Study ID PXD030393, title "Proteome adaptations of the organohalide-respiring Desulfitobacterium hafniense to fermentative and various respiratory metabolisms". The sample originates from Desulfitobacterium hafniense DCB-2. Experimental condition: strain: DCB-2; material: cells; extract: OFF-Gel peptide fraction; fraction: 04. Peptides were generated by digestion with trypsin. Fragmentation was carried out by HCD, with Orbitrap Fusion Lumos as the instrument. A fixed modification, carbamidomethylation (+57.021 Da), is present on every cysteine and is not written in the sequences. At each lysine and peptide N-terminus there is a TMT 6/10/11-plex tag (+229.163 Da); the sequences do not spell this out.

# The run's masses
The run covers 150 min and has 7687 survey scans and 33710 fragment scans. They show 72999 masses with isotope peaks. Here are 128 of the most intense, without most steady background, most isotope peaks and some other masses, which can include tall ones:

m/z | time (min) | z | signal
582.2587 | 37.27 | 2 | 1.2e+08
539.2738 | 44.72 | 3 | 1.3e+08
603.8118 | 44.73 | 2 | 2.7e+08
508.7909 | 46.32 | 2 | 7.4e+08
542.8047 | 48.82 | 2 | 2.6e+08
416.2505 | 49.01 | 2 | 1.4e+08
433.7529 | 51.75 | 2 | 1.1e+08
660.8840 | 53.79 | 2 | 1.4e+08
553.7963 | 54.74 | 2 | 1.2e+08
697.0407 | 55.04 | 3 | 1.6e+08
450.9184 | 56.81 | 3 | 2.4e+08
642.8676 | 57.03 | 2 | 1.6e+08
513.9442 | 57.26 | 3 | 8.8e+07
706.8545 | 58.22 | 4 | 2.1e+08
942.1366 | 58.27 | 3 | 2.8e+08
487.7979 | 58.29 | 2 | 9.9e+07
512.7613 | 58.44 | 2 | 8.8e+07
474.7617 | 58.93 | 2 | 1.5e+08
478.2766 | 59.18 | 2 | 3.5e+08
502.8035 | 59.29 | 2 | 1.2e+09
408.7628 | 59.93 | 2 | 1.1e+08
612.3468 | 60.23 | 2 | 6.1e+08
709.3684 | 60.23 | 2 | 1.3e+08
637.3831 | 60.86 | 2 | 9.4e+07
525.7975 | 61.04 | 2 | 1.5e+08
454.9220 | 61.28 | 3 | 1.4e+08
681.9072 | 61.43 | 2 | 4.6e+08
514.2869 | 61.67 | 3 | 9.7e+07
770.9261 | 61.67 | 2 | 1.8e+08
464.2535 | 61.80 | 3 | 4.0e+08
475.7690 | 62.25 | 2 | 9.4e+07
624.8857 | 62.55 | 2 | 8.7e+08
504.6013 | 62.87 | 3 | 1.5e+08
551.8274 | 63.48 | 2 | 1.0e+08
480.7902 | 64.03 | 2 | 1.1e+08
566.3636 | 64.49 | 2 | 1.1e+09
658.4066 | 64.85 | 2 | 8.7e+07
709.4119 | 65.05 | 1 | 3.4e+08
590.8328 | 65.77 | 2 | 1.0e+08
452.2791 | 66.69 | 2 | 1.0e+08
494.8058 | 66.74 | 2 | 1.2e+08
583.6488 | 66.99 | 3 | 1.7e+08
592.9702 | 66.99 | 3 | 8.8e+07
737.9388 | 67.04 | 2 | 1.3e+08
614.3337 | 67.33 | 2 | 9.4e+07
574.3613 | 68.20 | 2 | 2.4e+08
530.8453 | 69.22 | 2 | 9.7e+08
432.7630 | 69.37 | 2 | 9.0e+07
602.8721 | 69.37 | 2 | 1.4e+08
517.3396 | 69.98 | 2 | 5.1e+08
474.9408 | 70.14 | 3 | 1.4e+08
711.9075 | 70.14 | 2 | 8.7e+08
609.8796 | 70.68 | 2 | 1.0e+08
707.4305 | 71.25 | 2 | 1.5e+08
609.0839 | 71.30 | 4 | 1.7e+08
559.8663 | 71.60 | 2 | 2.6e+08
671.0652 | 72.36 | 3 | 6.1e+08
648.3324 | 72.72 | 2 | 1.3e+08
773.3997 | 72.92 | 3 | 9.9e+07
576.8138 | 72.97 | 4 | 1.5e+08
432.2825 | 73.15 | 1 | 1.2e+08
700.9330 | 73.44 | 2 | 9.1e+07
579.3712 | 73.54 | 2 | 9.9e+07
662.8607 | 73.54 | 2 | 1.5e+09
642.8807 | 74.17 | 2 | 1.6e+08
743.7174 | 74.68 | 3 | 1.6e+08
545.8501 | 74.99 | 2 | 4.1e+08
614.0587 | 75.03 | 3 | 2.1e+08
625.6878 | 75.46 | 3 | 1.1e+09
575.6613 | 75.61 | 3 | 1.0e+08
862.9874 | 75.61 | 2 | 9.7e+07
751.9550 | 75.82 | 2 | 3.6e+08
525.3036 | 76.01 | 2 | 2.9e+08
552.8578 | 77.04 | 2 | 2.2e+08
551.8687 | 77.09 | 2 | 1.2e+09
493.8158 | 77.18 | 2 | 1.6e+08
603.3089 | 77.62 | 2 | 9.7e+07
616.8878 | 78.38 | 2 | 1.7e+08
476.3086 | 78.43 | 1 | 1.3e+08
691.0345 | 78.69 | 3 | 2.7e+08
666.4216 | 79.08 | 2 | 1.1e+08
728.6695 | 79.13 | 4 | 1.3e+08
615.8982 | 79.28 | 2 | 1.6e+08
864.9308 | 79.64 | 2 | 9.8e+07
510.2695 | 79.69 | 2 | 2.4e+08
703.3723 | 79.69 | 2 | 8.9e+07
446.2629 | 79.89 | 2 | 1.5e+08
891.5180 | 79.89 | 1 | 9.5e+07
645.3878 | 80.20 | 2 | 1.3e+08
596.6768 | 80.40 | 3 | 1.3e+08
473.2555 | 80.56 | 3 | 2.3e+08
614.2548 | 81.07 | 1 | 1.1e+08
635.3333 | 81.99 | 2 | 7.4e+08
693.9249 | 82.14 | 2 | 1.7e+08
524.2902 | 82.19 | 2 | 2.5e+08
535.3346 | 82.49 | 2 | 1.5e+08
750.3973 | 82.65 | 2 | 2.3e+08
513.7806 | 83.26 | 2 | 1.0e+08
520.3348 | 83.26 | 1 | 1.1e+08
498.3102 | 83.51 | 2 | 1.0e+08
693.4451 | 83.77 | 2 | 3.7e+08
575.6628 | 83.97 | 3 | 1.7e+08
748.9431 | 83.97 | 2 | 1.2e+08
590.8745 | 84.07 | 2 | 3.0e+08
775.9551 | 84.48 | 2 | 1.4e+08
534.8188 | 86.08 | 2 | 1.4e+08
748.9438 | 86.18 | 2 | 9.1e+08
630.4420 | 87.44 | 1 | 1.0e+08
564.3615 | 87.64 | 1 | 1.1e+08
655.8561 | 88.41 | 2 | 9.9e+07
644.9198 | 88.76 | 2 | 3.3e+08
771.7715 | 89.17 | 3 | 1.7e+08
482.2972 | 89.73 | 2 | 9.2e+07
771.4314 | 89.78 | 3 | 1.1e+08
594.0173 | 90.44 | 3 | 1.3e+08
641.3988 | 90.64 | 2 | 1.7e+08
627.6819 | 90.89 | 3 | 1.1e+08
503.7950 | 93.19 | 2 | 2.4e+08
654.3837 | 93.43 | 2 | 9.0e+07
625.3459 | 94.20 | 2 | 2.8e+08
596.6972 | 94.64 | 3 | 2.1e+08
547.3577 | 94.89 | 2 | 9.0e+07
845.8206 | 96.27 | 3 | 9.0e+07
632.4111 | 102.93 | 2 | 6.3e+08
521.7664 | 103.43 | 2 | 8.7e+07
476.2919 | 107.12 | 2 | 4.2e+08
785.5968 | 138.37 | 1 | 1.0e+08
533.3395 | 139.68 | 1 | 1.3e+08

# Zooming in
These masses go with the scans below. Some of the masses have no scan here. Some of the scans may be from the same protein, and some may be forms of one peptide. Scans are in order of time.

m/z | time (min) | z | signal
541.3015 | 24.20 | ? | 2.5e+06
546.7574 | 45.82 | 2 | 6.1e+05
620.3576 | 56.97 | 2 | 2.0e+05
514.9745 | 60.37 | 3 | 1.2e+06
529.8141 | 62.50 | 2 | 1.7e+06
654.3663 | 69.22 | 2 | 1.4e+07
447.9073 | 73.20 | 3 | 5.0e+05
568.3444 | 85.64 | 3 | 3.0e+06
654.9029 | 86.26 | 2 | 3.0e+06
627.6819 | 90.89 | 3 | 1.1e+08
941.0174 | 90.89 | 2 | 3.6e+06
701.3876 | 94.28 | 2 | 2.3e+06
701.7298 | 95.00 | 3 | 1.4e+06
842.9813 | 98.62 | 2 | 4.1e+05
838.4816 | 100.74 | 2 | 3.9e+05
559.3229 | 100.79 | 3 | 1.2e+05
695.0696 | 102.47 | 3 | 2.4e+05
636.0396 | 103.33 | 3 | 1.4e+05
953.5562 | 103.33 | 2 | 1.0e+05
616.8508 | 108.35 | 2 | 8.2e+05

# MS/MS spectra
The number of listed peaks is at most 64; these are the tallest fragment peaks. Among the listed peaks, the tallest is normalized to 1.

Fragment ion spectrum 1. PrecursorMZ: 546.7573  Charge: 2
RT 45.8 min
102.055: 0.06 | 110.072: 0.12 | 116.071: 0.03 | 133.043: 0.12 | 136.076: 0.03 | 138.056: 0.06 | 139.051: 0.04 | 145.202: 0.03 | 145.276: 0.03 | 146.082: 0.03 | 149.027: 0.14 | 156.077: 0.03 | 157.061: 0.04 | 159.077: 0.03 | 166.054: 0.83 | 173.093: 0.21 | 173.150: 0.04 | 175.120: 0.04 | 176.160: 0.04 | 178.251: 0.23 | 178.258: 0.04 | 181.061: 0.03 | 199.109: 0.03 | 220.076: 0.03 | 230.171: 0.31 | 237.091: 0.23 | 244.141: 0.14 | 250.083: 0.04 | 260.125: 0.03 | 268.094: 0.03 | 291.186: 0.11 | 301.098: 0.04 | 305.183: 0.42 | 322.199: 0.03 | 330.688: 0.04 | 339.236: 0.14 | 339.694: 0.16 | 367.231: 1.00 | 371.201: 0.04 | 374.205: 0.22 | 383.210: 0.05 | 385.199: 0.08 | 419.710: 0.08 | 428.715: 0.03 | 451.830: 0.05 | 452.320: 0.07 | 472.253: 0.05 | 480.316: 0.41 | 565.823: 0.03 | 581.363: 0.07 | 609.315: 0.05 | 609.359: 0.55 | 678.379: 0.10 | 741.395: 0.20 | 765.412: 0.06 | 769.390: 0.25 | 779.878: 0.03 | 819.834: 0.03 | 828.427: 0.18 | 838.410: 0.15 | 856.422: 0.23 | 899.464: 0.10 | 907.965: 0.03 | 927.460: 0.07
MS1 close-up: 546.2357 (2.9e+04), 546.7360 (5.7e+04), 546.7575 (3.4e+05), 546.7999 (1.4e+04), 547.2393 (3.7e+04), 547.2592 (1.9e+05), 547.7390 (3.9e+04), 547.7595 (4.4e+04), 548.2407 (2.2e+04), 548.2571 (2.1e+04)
Match: HCIESAM[Oxidation] [0.90]
From: PAS modulated sigma54 specific transcriptional regulator, Fis family (Dhaf_1727, B8FPV9)
What each peak is: 166.054 = y1 | 237.091 = y2 | 367.231 = b1 | 769.390 = b4 | 385.199 = b4^2 | 856.422 = b5 | 428.715 = b5^2 | 927.460 = b6 | 173.093 = y2-CH4SO | 260.125 = y3-CH4SO | 838.410 = b5-H2O | 419.710 = b5-H2O^2 | 339.236 = a1 | 741.395 = a4 | 828.427 = a5 | 899.464 = a6 | 102.055 = E immonium | 110.072 = H immonium | 133.043 = C(cam) immonium | 230.171 = whole tag

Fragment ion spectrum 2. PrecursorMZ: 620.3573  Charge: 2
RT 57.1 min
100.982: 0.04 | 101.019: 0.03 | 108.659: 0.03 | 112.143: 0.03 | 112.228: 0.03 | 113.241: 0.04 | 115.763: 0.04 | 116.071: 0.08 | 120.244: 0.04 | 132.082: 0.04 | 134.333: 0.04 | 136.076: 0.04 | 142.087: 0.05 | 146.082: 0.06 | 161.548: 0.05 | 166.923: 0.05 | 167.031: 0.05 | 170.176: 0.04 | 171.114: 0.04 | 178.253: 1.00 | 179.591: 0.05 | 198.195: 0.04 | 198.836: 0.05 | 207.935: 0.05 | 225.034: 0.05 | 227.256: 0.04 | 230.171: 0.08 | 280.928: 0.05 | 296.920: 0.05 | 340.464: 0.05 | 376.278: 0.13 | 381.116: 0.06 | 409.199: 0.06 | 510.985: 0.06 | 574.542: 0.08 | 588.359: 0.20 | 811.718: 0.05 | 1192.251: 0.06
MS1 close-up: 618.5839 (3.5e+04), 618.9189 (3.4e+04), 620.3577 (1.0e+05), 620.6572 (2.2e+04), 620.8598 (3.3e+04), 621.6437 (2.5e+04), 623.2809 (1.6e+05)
Match: no confident match

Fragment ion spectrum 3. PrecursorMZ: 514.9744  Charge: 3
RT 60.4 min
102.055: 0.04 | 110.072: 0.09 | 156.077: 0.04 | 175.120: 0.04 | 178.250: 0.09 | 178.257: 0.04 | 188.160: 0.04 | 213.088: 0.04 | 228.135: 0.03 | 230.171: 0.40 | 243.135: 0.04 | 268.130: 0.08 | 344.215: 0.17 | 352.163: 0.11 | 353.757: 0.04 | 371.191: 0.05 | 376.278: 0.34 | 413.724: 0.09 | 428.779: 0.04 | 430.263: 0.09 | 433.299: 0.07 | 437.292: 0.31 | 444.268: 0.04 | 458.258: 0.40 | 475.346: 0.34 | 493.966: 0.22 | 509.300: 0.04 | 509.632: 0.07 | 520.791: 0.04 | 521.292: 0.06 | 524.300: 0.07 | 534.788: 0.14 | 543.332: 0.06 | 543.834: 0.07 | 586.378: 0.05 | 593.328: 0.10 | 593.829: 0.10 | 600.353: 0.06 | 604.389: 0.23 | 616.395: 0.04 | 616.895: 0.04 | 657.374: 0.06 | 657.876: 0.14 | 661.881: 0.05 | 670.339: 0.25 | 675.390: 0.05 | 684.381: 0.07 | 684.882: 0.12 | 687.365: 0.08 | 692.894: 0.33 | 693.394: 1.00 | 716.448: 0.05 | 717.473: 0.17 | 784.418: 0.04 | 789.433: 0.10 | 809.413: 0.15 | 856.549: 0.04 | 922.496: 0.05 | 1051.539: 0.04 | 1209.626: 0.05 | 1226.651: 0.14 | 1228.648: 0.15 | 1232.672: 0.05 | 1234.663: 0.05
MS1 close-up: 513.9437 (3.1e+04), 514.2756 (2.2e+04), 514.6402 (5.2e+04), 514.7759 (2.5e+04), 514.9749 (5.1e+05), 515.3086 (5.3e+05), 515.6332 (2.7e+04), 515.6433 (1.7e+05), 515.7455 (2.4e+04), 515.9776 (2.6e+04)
Match: NNPDRLEVK [0.99]
From: Large ribosomal subunit protein bL33 (rpmG, Q250Q1)
What each peak is: 376.278 = y1 | 475.346 = y2 | 604.389 = y3 | 717.473 = y4 | 437.292 = y5^2 | 543.332 = y7^2 | 600.353 = y8^2 | 344.215 = b1 | 458.258 = b2 | 670.339 = b4 | 413.724 = b5^2 | 534.788 = b7^2 | 586.378 = y3-H2O | 856.549 = y5-NH3 | 428.779 = y5-NH3^2 | 809.413 = b5-NH3 | 922.496 = b6-NH3 | 1051.539 = b7-NH3 | 430.263 = a2 | 509.300 = prec-NH3^3 | 102.055 = E immonium | 230.171 = whole tag | 543.834 = y7^2 isotope

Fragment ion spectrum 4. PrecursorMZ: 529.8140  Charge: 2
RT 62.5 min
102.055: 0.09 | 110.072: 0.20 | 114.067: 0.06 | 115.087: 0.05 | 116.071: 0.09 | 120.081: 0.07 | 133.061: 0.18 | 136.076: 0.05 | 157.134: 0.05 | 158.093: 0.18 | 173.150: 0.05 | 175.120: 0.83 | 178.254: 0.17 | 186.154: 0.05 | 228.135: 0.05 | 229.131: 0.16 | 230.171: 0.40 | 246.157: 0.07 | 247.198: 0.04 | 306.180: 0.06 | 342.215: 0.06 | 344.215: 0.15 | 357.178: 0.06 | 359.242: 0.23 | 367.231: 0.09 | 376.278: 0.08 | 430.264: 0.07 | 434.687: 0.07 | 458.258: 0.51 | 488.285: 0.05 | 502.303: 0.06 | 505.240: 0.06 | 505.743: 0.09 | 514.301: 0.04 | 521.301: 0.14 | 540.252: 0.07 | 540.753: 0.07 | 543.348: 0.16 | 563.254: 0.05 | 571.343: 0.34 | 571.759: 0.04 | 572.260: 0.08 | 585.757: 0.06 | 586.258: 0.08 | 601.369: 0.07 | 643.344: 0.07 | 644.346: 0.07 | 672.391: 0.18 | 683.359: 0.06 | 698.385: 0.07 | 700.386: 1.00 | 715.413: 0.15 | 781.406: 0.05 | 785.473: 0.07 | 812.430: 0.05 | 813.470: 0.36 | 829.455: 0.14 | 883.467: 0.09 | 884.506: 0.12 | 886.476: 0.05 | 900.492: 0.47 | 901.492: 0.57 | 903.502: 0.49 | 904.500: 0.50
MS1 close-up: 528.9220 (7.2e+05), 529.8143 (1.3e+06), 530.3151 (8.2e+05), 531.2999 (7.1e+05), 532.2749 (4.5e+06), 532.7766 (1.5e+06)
Match: NNLELAR [0.99]
From: Outer membrane efflux protein (Dhaf_4480, B8FWI3)
What each peak is: 175.120 = y1 | 246.157 = y2 | 359.242 = y3 | 488.285 = y4 | 601.369 = y5 | 715.413 = y6 | 344.215 = b1 | 458.258 = b2 | 571.343 = b3 | 700.386 = b4 | 813.470 = b5 | 884.506 = b6 | 158.093 = y1-NH3 | 229.131 = y2-NH3 | 342.215 = y3-NH3 | 698.385 = y6-NH3 | 683.359 = b4-NH3 | 430.264 = a2 | 543.348 = a3 | 672.391 = a4 | 785.473 = a5 | 521.301 = prec-NH3^2 | 228.135 = internal NL | 357.178 = internal NLE | 102.055 = E immonium | 230.171 = whole tag

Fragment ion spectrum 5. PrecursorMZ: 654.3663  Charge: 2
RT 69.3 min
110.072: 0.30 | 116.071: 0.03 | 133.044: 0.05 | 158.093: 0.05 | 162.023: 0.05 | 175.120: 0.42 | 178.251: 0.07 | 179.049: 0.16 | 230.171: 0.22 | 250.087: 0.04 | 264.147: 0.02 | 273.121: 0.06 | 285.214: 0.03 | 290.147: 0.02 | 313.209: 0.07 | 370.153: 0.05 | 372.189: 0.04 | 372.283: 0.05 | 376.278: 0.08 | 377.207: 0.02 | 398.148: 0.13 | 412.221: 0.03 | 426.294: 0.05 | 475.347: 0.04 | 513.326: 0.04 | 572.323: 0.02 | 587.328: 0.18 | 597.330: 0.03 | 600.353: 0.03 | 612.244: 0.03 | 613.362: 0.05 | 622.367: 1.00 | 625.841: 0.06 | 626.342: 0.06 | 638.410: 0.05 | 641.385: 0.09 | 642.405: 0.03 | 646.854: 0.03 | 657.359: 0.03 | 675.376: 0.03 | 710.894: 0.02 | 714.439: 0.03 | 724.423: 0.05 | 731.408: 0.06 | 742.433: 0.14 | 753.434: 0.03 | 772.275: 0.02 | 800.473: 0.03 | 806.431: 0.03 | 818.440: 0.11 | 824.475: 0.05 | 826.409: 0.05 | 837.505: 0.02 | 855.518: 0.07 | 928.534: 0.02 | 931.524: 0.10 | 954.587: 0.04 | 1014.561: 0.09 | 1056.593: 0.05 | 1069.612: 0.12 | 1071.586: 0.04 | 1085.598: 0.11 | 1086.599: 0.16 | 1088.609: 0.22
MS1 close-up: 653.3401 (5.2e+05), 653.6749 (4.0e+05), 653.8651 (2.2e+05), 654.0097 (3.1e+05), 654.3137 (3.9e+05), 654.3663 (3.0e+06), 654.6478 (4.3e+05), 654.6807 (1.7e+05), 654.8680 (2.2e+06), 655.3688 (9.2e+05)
Match: M[Oxidation]LSQTIVDR [0.99]
From: D-lactate dehydrogenase (Cytochrome) (Dhaf_4382, B8FVI5)
What each peak is: 175.120 = y1 | 290.147 = y2 | 731.408 = y6 | 818.440 = y7 | 931.524 = y8 | 377.207 = b1 | 806.431 = b5 | 158.093 = y1-NH3 | 273.121 = y2-NH3 | 372.189 = y3-NH3 | 426.294 = b2-CH4SO | 513.326 = b3-CH4SO | 641.385 = b4-CH4SO | 742.433 = b5-CH4SO | 855.518 = b6-CH4SO | 954.587 = b7-CH4SO | 1069.612 = b8-CH4SO | 622.367 = prec-CH4SO^2 | 230.171 = whole tag

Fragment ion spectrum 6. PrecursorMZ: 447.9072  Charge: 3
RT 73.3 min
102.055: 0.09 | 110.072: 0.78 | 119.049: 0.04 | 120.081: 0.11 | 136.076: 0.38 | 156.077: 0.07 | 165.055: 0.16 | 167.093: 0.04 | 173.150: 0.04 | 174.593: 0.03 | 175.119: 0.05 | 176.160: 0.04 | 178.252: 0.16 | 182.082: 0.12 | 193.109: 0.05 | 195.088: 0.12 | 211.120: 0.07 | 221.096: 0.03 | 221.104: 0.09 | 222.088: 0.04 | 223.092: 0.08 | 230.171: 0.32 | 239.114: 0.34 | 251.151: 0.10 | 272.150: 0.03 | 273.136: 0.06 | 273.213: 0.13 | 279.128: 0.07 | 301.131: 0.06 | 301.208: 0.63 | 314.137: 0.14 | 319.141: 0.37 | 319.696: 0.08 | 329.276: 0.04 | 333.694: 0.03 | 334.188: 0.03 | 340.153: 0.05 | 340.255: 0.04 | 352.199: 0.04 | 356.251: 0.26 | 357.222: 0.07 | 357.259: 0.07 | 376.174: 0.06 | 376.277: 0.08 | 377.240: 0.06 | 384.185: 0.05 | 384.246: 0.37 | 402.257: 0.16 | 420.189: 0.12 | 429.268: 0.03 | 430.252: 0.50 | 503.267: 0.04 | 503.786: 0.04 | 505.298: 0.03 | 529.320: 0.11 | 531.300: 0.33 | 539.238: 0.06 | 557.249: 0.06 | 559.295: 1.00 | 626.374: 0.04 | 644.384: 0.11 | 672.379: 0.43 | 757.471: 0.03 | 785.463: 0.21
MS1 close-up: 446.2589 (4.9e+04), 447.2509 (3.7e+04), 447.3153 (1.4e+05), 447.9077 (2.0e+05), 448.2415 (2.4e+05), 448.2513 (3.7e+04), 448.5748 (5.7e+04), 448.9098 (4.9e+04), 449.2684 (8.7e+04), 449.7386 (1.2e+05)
Match: AEELLHTHY [0.99]
From: Hydrogenase, Fe-only (Dhaf_4621, B8FXM1)
What each peak is: 182.082 = y1 | 319.141 = y2 | 420.189 = y3 | 557.249 = y4 | 279.128 = y4^2 | 301.208 = b1 | 430.252 = b2 | 559.295 = b3 | 672.379 = b4 | 785.463 = b5 | 301.131 = y2-H2O | 539.238 = y4-H2O | 273.213 = a1 | 402.257 = a2 | 531.300 = a3 | 644.384 = a4 | 757.471 = a5 | 211.120 = internal HT-CO | 221.104 = internal HT-H2O | 239.114 = internal HT | 251.151 = internal LH | 334.188 = internal LHT-H2O | 352.199 = internal LHT | 376.174 = internal HTH | 102.055 = E immonium | 110.072 = H immonium | 136.076 = Y immonium | 230.171 = whole tag

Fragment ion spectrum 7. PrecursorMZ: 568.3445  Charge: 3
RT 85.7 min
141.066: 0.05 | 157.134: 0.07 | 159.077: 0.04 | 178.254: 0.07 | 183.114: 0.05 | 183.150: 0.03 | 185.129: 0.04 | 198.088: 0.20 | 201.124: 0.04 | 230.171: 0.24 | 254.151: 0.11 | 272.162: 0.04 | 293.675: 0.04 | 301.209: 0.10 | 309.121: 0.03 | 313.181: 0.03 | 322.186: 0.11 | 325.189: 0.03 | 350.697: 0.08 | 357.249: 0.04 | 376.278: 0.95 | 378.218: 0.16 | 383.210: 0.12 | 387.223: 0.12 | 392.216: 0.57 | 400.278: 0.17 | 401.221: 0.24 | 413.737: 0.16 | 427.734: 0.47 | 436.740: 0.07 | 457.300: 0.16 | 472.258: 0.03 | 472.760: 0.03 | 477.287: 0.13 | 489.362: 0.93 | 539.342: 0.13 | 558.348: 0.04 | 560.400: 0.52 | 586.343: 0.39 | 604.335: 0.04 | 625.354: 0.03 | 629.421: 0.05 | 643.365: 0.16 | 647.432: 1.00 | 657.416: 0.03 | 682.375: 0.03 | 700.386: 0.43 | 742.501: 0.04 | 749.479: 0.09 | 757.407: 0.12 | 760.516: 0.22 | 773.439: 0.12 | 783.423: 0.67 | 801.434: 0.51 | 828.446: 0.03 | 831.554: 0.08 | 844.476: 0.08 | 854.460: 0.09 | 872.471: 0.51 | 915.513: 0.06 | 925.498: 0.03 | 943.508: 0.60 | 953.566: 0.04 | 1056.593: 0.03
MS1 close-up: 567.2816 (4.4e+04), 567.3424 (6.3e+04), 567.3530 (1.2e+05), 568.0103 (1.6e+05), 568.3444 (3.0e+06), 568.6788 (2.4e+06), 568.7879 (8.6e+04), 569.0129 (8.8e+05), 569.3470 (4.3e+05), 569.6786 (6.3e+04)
Match: AVGEGGTAALSAIK [0.99]
From: Thioredoxin-disulfide reductase (Dhaf_2475, B8FU89)
What each peak is: 376.278 = y1 | 489.362 = y2 | 560.400 = y3 | 647.432 = y4 | 760.516 = y5 | 831.554 = y6 | 301.209 = b1 | 400.278 = b2 | 457.300 = b3 | 586.343 = b4 | 643.365 = b5 | 700.386 = b6 | 801.434 = b7 | 872.471 = b8 | 943.508 = b9 | 1056.593 = b10 | 629.421 = y4-H2O | 742.501 = y5-H2O | 625.354 = b5-H2O | 682.375 = b6-H2O | 783.423 = b7-H2O | 854.460 = b8-H2O | 925.498 = b9-H2O | 558.348 = a4 | 773.439 = a7 | 844.476 = a8 | 915.513 = a9 | 141.066 = internal GT-H2O | 157.134 = internal AL-CO | 159.077 = internal GT | 183.114 = internal LS-H2O | 185.129 = internal AL | 201.124 = internal LS | 254.151 = internal ALS-H2O | 272.162 = internal ALS | 230.171 = whole tag

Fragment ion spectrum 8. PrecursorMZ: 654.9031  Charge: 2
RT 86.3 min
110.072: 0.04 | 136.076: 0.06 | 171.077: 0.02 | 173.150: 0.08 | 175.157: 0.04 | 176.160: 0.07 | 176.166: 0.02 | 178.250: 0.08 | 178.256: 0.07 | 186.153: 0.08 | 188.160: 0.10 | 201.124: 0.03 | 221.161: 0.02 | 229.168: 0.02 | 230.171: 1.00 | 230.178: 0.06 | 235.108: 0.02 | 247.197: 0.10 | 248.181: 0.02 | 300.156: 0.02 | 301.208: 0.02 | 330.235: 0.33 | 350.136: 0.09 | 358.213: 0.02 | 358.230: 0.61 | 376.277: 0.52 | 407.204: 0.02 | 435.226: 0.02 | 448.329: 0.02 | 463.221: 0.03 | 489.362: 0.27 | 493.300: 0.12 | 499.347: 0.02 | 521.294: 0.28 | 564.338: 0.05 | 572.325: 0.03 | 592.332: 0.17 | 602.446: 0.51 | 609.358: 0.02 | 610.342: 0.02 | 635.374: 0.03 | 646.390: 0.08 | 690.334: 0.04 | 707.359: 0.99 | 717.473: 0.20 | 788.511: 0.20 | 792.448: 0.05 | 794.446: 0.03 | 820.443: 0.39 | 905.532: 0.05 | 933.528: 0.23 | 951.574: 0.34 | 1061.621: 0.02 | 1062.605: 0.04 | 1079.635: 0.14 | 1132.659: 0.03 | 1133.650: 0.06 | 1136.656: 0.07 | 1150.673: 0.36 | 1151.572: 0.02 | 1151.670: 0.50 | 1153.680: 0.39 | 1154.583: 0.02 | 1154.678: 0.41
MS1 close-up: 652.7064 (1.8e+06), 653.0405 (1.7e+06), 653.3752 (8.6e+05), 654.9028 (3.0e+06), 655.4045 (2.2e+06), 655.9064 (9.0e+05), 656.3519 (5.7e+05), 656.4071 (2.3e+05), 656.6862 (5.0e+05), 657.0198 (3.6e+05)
Match: QYADLLK [0.99]
From: Outer membrane efflux protein (Dhaf_4480, B8FWI3)
What each peak is: 376.277 = y1 | 489.362 = y2 | 602.446 = y3 | 717.473 = y4 | 788.511 = y5 | 951.574 = y6 | 358.230 = b1 | 521.294 = b2 | 592.332 = b3 | 707.359 = b4 | 820.443 = b5 | 933.528 = b6 | 690.334 = b4-NH3 | 330.235 = a1 | 493.300 = a2 | 564.338 = a3 | 792.448 = a5 | 905.532 = a6 | 646.390 = prec-NH3^2 | 235.108 = internal YA | 300.156 = internal ADL | 350.136 = internal YAD | 463.221 = internal YADL | 136.076 = Y immonium | 230.171 = whole tag

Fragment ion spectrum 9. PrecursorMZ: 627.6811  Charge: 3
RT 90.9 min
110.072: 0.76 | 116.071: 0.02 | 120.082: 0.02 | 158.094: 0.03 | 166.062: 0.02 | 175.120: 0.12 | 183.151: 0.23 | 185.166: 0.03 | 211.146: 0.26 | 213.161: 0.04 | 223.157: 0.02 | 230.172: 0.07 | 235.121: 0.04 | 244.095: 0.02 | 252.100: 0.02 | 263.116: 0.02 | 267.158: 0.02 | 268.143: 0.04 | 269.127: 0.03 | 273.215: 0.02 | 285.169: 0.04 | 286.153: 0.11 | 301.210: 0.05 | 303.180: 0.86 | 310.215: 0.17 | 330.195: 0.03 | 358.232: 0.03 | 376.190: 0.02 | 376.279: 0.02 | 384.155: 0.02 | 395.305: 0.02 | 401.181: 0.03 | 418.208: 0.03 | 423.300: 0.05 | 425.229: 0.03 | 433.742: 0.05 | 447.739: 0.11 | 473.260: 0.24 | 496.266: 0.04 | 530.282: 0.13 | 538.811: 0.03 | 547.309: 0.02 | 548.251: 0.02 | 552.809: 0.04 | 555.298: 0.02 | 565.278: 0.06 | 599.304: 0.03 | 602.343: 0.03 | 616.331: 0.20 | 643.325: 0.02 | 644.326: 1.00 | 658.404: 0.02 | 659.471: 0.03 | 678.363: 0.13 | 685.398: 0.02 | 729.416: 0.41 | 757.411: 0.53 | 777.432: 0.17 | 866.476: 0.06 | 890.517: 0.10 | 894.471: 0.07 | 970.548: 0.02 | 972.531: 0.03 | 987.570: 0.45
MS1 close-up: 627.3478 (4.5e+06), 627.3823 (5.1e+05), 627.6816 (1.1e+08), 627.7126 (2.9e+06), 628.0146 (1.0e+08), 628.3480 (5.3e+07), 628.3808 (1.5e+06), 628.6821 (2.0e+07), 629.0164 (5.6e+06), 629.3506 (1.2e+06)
Match: AGDGNLHPLVLFDQR [0.99]
From: D-lactate dehydrogenase (Cytochrome) (Dhaf_4382, B8FVI5)
What each peak is: 175.120 = y1 | 303.180 = y2 | 418.208 = y3 | 565.278 = y4 | 678.363 = y5 | 777.432 = y6 | 890.517 = y7 | 987.570 = y8 | 301.210 = b1 | 358.232 = b2 | 473.260 = b3 | 530.282 = b4 | 644.326 = b5 | 757.411 = b6 | 894.471 = b7 | 447.739 = b7^2 | 496.266 = b8^2 | 552.809 = b9^2 | 602.343 = b10^2 | 158.094 = y1-NH3 | 285.169 = y2-H2O | 286.153 = y2-NH3 | 401.181 = y3-NH3 | 548.251 = y4-NH3 | 970.548 = y8-NH3 | 273.215 = a1 | 616.331 = a5 | 729.416 = a6 | 866.476 = a7 | 183.151 = internal PL-CO | 185.166 = internal LV-CO | 211.146 = internal PL | 213.161 = internal LV | 235.121 = internal HP | 244.095 = internal DQ | 310.215 = internal PLV | 376.190 = internal LFD | 423.300 = internal PLVL | 685.398 = internal PLVLFD | 110.072 = H immonium | 120.082 = F immonium | 230.172 = whole tag

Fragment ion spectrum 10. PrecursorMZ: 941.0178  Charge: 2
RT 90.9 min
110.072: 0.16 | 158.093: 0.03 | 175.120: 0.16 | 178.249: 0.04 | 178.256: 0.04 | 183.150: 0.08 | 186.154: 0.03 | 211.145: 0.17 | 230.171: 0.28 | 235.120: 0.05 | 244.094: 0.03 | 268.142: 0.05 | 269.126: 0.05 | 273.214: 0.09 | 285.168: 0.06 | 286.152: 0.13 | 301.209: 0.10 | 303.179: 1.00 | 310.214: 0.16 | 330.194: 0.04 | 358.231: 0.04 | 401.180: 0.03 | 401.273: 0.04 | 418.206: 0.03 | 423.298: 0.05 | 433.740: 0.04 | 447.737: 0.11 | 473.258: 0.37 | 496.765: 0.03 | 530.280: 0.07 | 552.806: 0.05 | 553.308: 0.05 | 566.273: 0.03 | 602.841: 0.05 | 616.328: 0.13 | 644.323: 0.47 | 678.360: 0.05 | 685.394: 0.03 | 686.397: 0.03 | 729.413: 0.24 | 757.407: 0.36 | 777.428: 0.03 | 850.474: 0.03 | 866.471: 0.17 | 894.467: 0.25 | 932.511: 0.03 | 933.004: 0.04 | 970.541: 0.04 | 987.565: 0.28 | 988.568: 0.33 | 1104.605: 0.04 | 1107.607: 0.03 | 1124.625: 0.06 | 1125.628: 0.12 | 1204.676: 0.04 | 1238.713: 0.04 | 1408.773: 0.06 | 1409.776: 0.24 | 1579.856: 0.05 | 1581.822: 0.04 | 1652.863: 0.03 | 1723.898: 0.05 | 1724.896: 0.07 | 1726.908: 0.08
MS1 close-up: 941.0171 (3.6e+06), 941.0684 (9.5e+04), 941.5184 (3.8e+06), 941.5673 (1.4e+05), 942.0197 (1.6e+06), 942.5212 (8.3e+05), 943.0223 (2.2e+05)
Same neutral mass as scan 9, in a different charge state and at about the same time. Recurring here: that scan's b7^2, b9^2, y1, y2, y3, y5, y6 and y8.
Match: AGDGNLHPLVLFDQR [0.99]
From: D-lactate dehydrogenase (Cytochrome) (Dhaf_4382, B8FVI5)
What each peak is: 175.120 = y1 | 303.179 = y2 | 418.206 = y3 | 678.360 = y5 | 777.428 = y6 | 987.565 = y8 | 1124.625 = y9 | 1408.773 = y12 | 301.209 = b1 | 358.231 = b2 | 473.258 = b3 | 530.280 = b4 | 644.323 = b5 | 757.407 = b6 | 894.467 = b7 | 447.737 = b7^2 | 1104.605 = b9 | 552.806 = b9^2 | 158.093 = y1-NH3 | 285.168 = y2-H2O | 286.152 = y2-NH3 | 401.180 = y3-NH3 | 970.541 = y8-NH3 | 1107.607 = y9-NH3 | 273.214 = a1 | 616.328 = a5 | 729.413 = a6 | 866.471 = a7 | 932.511 = prec-NH3^2 | 183.150 = internal PL-CO | 211.145 = internal PL | 235.120 = internal HP | 244.094 = internal DQ | 310.214 = internal PLV | 423.298 = internal PLVL | 685.394 = internal PLVLFD | 110.072 = H immonium | 230.171 = whole tag | 553.308 = b9^2 isotope | 988.568 = y8 isotope

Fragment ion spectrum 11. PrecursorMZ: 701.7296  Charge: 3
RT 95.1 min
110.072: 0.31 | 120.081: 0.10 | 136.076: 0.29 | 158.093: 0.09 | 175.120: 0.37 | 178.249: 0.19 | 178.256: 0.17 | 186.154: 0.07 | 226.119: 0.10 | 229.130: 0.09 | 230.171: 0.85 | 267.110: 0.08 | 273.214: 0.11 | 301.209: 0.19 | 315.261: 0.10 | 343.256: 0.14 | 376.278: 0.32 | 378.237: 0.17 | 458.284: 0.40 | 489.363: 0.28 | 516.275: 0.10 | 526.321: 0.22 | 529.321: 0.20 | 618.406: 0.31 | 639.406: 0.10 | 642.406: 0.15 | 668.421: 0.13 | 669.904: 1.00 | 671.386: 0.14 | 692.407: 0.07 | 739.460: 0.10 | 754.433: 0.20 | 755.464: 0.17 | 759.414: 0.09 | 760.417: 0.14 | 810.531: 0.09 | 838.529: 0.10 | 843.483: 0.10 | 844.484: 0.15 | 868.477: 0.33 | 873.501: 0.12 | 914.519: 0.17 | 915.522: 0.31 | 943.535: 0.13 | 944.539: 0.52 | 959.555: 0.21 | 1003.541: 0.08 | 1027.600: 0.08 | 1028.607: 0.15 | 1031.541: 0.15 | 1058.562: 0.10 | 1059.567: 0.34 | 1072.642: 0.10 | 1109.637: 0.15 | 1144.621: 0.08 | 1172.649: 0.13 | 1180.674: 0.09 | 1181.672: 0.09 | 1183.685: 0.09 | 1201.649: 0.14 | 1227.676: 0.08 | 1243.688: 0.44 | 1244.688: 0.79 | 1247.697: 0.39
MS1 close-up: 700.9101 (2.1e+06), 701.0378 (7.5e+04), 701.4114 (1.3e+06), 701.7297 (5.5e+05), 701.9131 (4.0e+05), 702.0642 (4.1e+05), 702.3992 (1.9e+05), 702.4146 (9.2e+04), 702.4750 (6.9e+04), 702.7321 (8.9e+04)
Match: APQIDNYLGFHEIK [0.99]
From: Thioredoxin-disulfide reductase (Dhaf_2475, B8FU89)
What each peak is: 376.278 = y1 | 489.363 = y2 | 618.406 = y3 | 755.464 = y4 | 378.237 = y4^2 | 959.555 = y6 | 1072.642 = y7 | 301.209 = b1 | 526.321 = b3 | 639.406 = b4 | 754.433 = b5 | 868.477 = b6 | 1031.541 = b7 | 1144.621 = b8 | 1201.649 = b9 | 273.214 = a1 | 1003.541 = a7 | 110.072 = H immonium | 120.081 = F immonium | 136.076 = Y immonium | 230.171 = whole tag
Looks chimeric with: LDAISNALQAR/2 at m/z 700.91, with 175.120 = y1 | 458.284 = b2 | 529.321 = b3 | 642.406 = b4 | 759.414 = y7 | 843.483 = b6 | 914.519 = b7 | 943.535 = y9 | 1027.600 = b8 | 1058.562 = y10

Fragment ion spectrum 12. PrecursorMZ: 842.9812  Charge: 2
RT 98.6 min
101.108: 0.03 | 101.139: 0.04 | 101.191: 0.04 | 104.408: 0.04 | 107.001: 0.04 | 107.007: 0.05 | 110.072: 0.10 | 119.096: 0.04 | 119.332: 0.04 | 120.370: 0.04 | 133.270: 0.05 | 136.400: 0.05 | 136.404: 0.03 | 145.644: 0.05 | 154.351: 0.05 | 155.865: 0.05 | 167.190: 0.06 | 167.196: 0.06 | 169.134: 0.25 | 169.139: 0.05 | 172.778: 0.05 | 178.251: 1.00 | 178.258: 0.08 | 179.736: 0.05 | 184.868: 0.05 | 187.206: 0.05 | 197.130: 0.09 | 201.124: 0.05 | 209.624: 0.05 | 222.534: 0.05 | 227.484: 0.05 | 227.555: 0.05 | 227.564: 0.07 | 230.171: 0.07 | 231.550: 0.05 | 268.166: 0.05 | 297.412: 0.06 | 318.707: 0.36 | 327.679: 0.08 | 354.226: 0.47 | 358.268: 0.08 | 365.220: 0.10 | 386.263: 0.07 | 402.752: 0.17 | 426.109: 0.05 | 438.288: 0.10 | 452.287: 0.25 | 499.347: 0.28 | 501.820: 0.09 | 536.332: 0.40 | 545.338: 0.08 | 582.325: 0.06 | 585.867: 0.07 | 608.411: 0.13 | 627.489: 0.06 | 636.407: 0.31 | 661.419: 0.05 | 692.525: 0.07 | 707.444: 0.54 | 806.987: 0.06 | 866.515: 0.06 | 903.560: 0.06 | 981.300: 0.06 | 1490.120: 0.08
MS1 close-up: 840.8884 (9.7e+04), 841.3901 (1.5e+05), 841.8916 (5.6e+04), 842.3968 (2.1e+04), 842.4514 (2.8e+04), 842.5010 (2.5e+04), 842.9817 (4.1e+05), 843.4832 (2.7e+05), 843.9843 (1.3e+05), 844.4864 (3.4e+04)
Match: GVIHAPVVSVVTDY [0.99]
From: Monogalactosyldiacylglycerol synthase (Dhaf_4379, B8FVI2)
What each peak is: 386.263 = b2 | 499.347 = b3 | 636.407 = b4 | 707.444 = b5 | 903.560 = b7 | 452.287 = b7^2 | 501.820 = b8^2 | 545.338 = b9^2 | 536.332 = b9-H2O^2 | 585.867 = b10-H2O^2 | 358.268 = a2 | 608.411 = a4 | 268.166 = internal APV | 110.072 = H immonium | 230.171 = whole tag

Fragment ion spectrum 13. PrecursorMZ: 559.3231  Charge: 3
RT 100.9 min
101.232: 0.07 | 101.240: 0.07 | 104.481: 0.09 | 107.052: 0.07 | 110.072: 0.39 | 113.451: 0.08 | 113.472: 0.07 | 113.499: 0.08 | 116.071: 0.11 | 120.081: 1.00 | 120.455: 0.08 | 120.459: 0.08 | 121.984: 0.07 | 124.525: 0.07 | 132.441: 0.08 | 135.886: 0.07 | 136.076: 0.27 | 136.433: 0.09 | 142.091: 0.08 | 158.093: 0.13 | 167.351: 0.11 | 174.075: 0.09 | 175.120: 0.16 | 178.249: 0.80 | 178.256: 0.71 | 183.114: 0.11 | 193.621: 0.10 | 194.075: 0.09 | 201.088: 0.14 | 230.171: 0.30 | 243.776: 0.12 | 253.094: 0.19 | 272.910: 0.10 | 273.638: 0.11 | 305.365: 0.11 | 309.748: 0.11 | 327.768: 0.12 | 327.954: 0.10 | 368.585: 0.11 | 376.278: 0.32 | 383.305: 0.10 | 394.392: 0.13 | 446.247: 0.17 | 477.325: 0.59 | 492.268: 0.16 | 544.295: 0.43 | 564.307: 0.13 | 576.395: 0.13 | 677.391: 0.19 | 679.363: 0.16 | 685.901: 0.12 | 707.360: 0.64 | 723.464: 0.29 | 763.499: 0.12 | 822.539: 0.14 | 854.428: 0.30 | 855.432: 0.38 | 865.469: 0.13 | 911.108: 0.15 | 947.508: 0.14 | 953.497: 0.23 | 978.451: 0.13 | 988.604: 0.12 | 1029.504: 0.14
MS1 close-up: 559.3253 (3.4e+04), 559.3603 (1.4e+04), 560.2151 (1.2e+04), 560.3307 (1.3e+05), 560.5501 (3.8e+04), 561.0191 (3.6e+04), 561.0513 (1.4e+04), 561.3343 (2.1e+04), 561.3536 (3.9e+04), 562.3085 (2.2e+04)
Match: EGQYFVFVTK [0.99]
From: DNA topoisomerase (ATP-hydrolyzing) (Dhaf_2677, B8FW91)
What each peak is: 376.278 = y1 | 477.325 = y2 | 576.395 = y3 | 723.464 = y4 | 822.539 = y5 | 544.295 = b3 | 707.360 = b4 | 854.428 = b5 | 953.497 = b6 | 679.363 = a4 | 120.081 = F immonium | 136.076 = Y immonium | 230.171 = whole tag

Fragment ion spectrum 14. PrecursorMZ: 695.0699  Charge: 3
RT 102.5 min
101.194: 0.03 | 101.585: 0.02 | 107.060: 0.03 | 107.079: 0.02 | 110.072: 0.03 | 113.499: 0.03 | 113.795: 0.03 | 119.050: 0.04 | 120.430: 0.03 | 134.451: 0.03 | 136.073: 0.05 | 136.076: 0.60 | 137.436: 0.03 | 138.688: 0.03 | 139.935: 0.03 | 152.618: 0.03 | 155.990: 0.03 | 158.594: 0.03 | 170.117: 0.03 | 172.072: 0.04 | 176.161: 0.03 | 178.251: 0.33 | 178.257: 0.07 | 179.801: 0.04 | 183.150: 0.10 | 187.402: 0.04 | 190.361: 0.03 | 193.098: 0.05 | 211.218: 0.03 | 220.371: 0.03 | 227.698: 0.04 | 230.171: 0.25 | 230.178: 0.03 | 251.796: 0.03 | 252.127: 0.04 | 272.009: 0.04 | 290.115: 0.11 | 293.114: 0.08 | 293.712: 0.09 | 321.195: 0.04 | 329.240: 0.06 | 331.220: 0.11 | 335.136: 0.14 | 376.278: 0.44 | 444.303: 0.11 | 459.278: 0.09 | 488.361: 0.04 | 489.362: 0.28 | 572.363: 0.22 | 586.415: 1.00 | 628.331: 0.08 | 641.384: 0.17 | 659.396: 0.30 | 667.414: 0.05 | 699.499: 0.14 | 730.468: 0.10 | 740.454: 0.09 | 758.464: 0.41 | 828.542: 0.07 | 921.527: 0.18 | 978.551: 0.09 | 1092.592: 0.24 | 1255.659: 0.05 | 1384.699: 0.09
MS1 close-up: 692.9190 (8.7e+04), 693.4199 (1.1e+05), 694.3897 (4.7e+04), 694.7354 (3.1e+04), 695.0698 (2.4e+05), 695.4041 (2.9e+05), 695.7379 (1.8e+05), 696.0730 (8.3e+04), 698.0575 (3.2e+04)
Match: TIQSVYGNYELPLK [0.99]
From: Hydrogenase, Fe-only (Dhaf_4621, B8FXM1)
What each peak is: 376.278 = y1 | 489.362 = y2 | 586.415 = y3 | 293.712 = y3^2 | 699.499 = y4 | 828.542 = y5 | 331.220 = b1 | 444.303 = b2 | 572.363 = b3 | 659.396 = b4 | 758.464 = b5 | 921.527 = b6 | 978.551 = b7 | 1092.592 = b8 | 1255.659 = b9 | 1384.699 = b10 | 641.384 = b4-H2O | 740.454 = b5-H2O | 730.468 = a5 | 172.072 = internal GN | 293.114 = internal YE | 335.136 = internal YGN | 136.076 = Y immonium | 230.171 = whole tag

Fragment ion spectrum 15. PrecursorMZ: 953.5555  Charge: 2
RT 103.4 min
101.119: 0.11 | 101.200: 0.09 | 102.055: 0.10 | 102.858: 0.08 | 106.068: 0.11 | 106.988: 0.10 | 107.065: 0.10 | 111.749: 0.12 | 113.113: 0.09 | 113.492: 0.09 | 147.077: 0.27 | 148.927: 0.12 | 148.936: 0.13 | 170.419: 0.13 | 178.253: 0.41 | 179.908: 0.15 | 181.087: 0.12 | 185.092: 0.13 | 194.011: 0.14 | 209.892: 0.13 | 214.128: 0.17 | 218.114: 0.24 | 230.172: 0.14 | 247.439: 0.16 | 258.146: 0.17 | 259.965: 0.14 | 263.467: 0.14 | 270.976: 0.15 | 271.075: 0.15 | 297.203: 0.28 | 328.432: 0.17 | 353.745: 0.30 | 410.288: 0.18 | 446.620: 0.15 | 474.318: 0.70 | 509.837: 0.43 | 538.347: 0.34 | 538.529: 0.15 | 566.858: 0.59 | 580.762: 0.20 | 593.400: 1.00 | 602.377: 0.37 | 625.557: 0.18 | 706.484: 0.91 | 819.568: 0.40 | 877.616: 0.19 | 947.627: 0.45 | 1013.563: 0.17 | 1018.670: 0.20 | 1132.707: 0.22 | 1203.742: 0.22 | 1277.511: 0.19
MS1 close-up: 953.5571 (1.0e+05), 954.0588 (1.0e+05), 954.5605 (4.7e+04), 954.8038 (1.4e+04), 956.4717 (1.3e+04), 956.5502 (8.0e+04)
Match: LLHIIQAGGAVTGVEAQ [0.99]
From: DNA topoisomerase (ATP-hydrolyzing) (Dhaf_2677, B8FW91)
What each peak is: 147.077 = y1 | 218.114 = y2 | 593.400 = b3 | 706.484 = b4 | 819.568 = b5 | 947.627 = b6 | 1018.670 = b7 | 538.347 = b8^2 | 1132.707 = b9 | 566.858 = b9^2 | 1203.742 = b10 | 602.377 = b10^2 | 258.146 = internal VTG | 102.055 = E immonium | 230.172 = whole tag

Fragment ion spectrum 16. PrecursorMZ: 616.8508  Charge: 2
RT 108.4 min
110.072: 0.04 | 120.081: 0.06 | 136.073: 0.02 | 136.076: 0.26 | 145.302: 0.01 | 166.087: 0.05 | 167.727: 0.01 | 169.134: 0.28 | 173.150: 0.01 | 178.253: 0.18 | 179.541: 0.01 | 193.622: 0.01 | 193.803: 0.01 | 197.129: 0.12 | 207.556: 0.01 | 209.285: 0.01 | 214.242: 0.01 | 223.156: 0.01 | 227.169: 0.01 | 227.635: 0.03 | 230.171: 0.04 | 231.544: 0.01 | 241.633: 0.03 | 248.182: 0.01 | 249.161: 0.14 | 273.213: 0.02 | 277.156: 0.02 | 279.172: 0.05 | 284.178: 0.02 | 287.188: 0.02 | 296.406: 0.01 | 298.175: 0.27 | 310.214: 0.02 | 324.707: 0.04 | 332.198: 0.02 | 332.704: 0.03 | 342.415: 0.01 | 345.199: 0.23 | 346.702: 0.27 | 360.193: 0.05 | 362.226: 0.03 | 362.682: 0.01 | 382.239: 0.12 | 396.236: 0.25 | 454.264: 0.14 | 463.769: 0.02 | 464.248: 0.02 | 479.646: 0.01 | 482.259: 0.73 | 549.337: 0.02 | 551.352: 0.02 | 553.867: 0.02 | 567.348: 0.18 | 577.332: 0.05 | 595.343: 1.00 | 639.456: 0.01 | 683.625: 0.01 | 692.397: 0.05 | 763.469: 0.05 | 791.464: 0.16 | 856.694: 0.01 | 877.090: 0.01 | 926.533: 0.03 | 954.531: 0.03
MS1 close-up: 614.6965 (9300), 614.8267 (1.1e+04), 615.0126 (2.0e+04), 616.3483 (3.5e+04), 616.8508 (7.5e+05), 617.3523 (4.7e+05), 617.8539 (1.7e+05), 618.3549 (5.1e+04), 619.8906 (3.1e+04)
Match: DHLPVYLF [0.99]
From: PAS modulated sigma54 specific transcriptional regulator, Fis family (Dhaf_1727, B8FPV9)
What each peak is: 166.087 = y1 | 279.172 = y2 | 345.199 = b1 | 482.259 = b2 | 595.343 = b3 | 692.397 = b4 | 346.702 = b4^2 | 791.464 = b5 | 396.236 = b5^2 | 954.531 = b6 | 464.248 = b2-H2O | 577.332 = b3-H2O | 454.264 = a2 | 567.348 = a3 | 763.469 = a5 | 926.533 = a6 | 169.134 = internal PV-CO | 197.129 = internal PV | 249.161 = internal YL-CO | 277.156 = internal YL | 310.214 = internal LPV | 360.193 = internal PVY | 110.072 = H immonium | 120.081 = F immonium | 136.076 = Y immonium | 230.171 = whole tag

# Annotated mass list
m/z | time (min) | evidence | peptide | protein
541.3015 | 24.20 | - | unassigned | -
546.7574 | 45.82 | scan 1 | HCIESAM[Oxidation] | PAS modulated sigma54 specific transcriptional regulator, Fis family (B8FPV9)
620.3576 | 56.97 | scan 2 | unassigned | -
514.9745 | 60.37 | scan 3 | NNPDRLEVK | rpmG
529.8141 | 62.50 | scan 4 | NNLELAR | Outer membrane efflux protein (B8FWI3)
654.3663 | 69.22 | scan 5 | M[Oxidation]LSQTIVDR | D-lactate dehydrogenase (Cytochrome) (B8FVI5)
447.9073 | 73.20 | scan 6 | AEELLHTHY | Hydrogenase, Fe-only (B8FXM1)
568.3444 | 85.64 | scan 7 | AVGEGGTAALSAIK | Thioredoxin-disulfide reductase (B8FU89)
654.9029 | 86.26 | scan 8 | QYADLLK | Outer membrane efflux protein (B8FWI3)
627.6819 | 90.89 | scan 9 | AGDGNLHPLVLFDQR | D-lactate dehydrogenase (Cytochrome) (B8FVI5)
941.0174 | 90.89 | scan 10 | AGDGNLHPLVLFDQR | D-lactate dehydrogenase (Cytochrome) (B8FVI5)
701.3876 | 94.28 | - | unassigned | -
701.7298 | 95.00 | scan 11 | APQIDNYLGFHEIK | Thioredoxin-disulfide reductase (B8FU89)
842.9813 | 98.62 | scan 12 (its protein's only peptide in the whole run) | GVIHAPVVSVVTDY | Monogalactosyldiacylglycerol synthase (B8FVI2) (rests on one peptide)
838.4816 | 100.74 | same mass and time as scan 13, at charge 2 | EGQYFVFVTK | DNA topoisomerase (ATP-hydrolyzing) (B8FW91)
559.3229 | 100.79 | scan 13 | EGQYFVFVTK | DNA topoisomerase (ATP-hydrolyzing) (B8FW91)
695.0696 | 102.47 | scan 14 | TIQSVYGNYELPLK | Hydrogenase, Fe-only (B8FXM1)
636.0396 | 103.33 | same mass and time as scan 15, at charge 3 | LLHIIQAGGAVTGVEAQ | DNA topoisomerase (ATP-hydrolyzing) (B8FW91)
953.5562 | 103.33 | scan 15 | LLHIIQAGGAVTGVEAQ | DNA topoisomerase (ATP-hydrolyzing) (B8FW91)
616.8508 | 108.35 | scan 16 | DHLPVYLF | PAS modulated sigma54 specific transcriptional regulator, Fis family (B8FPV9)

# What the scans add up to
- Scans 1 and 16: 2 peptides of PAS modulated sigma54 specific transcriptional regulator, Fis family (Dhaf_1727, B8FPV9). These scans cover residues 373-379 and 392-399 of its 482 residues.
- Scans 4 and 8: 2 peptides of Outer membrane efflux protein (Dhaf_4480, B8FWI3). These scans cover residues 120-126 and 274-280 of its 372 residues.
- Scans 5, 9 and 10: 2 peptides of D-lactate dehydrogenase (Cytochrome) (Dhaf_4382, B8FVI5). These scans cover residues 1-9 and 372-386 of its 459 residues.
- Scans 6 and 14: 2 peptides of Hydrogenase, Fe-only (Dhaf_4621, B8FXM1). These scans cover residues 97-110 and 500-508 of its 527 residues.
- Scans 7 and 11: 2 peptides of Thioredoxin-disulfide reductase (Dhaf_2475, B8FU89). These scans cover residues 51-64 and 272-285 of its 293 residues.
- Scans 13 and 15: 2 peptides of DNA topoisomerase (ATP-hydrolyzing) (Dhaf_2677, B8FW91). These scans cover residues 607-616 and 765-781 of its 808 residues.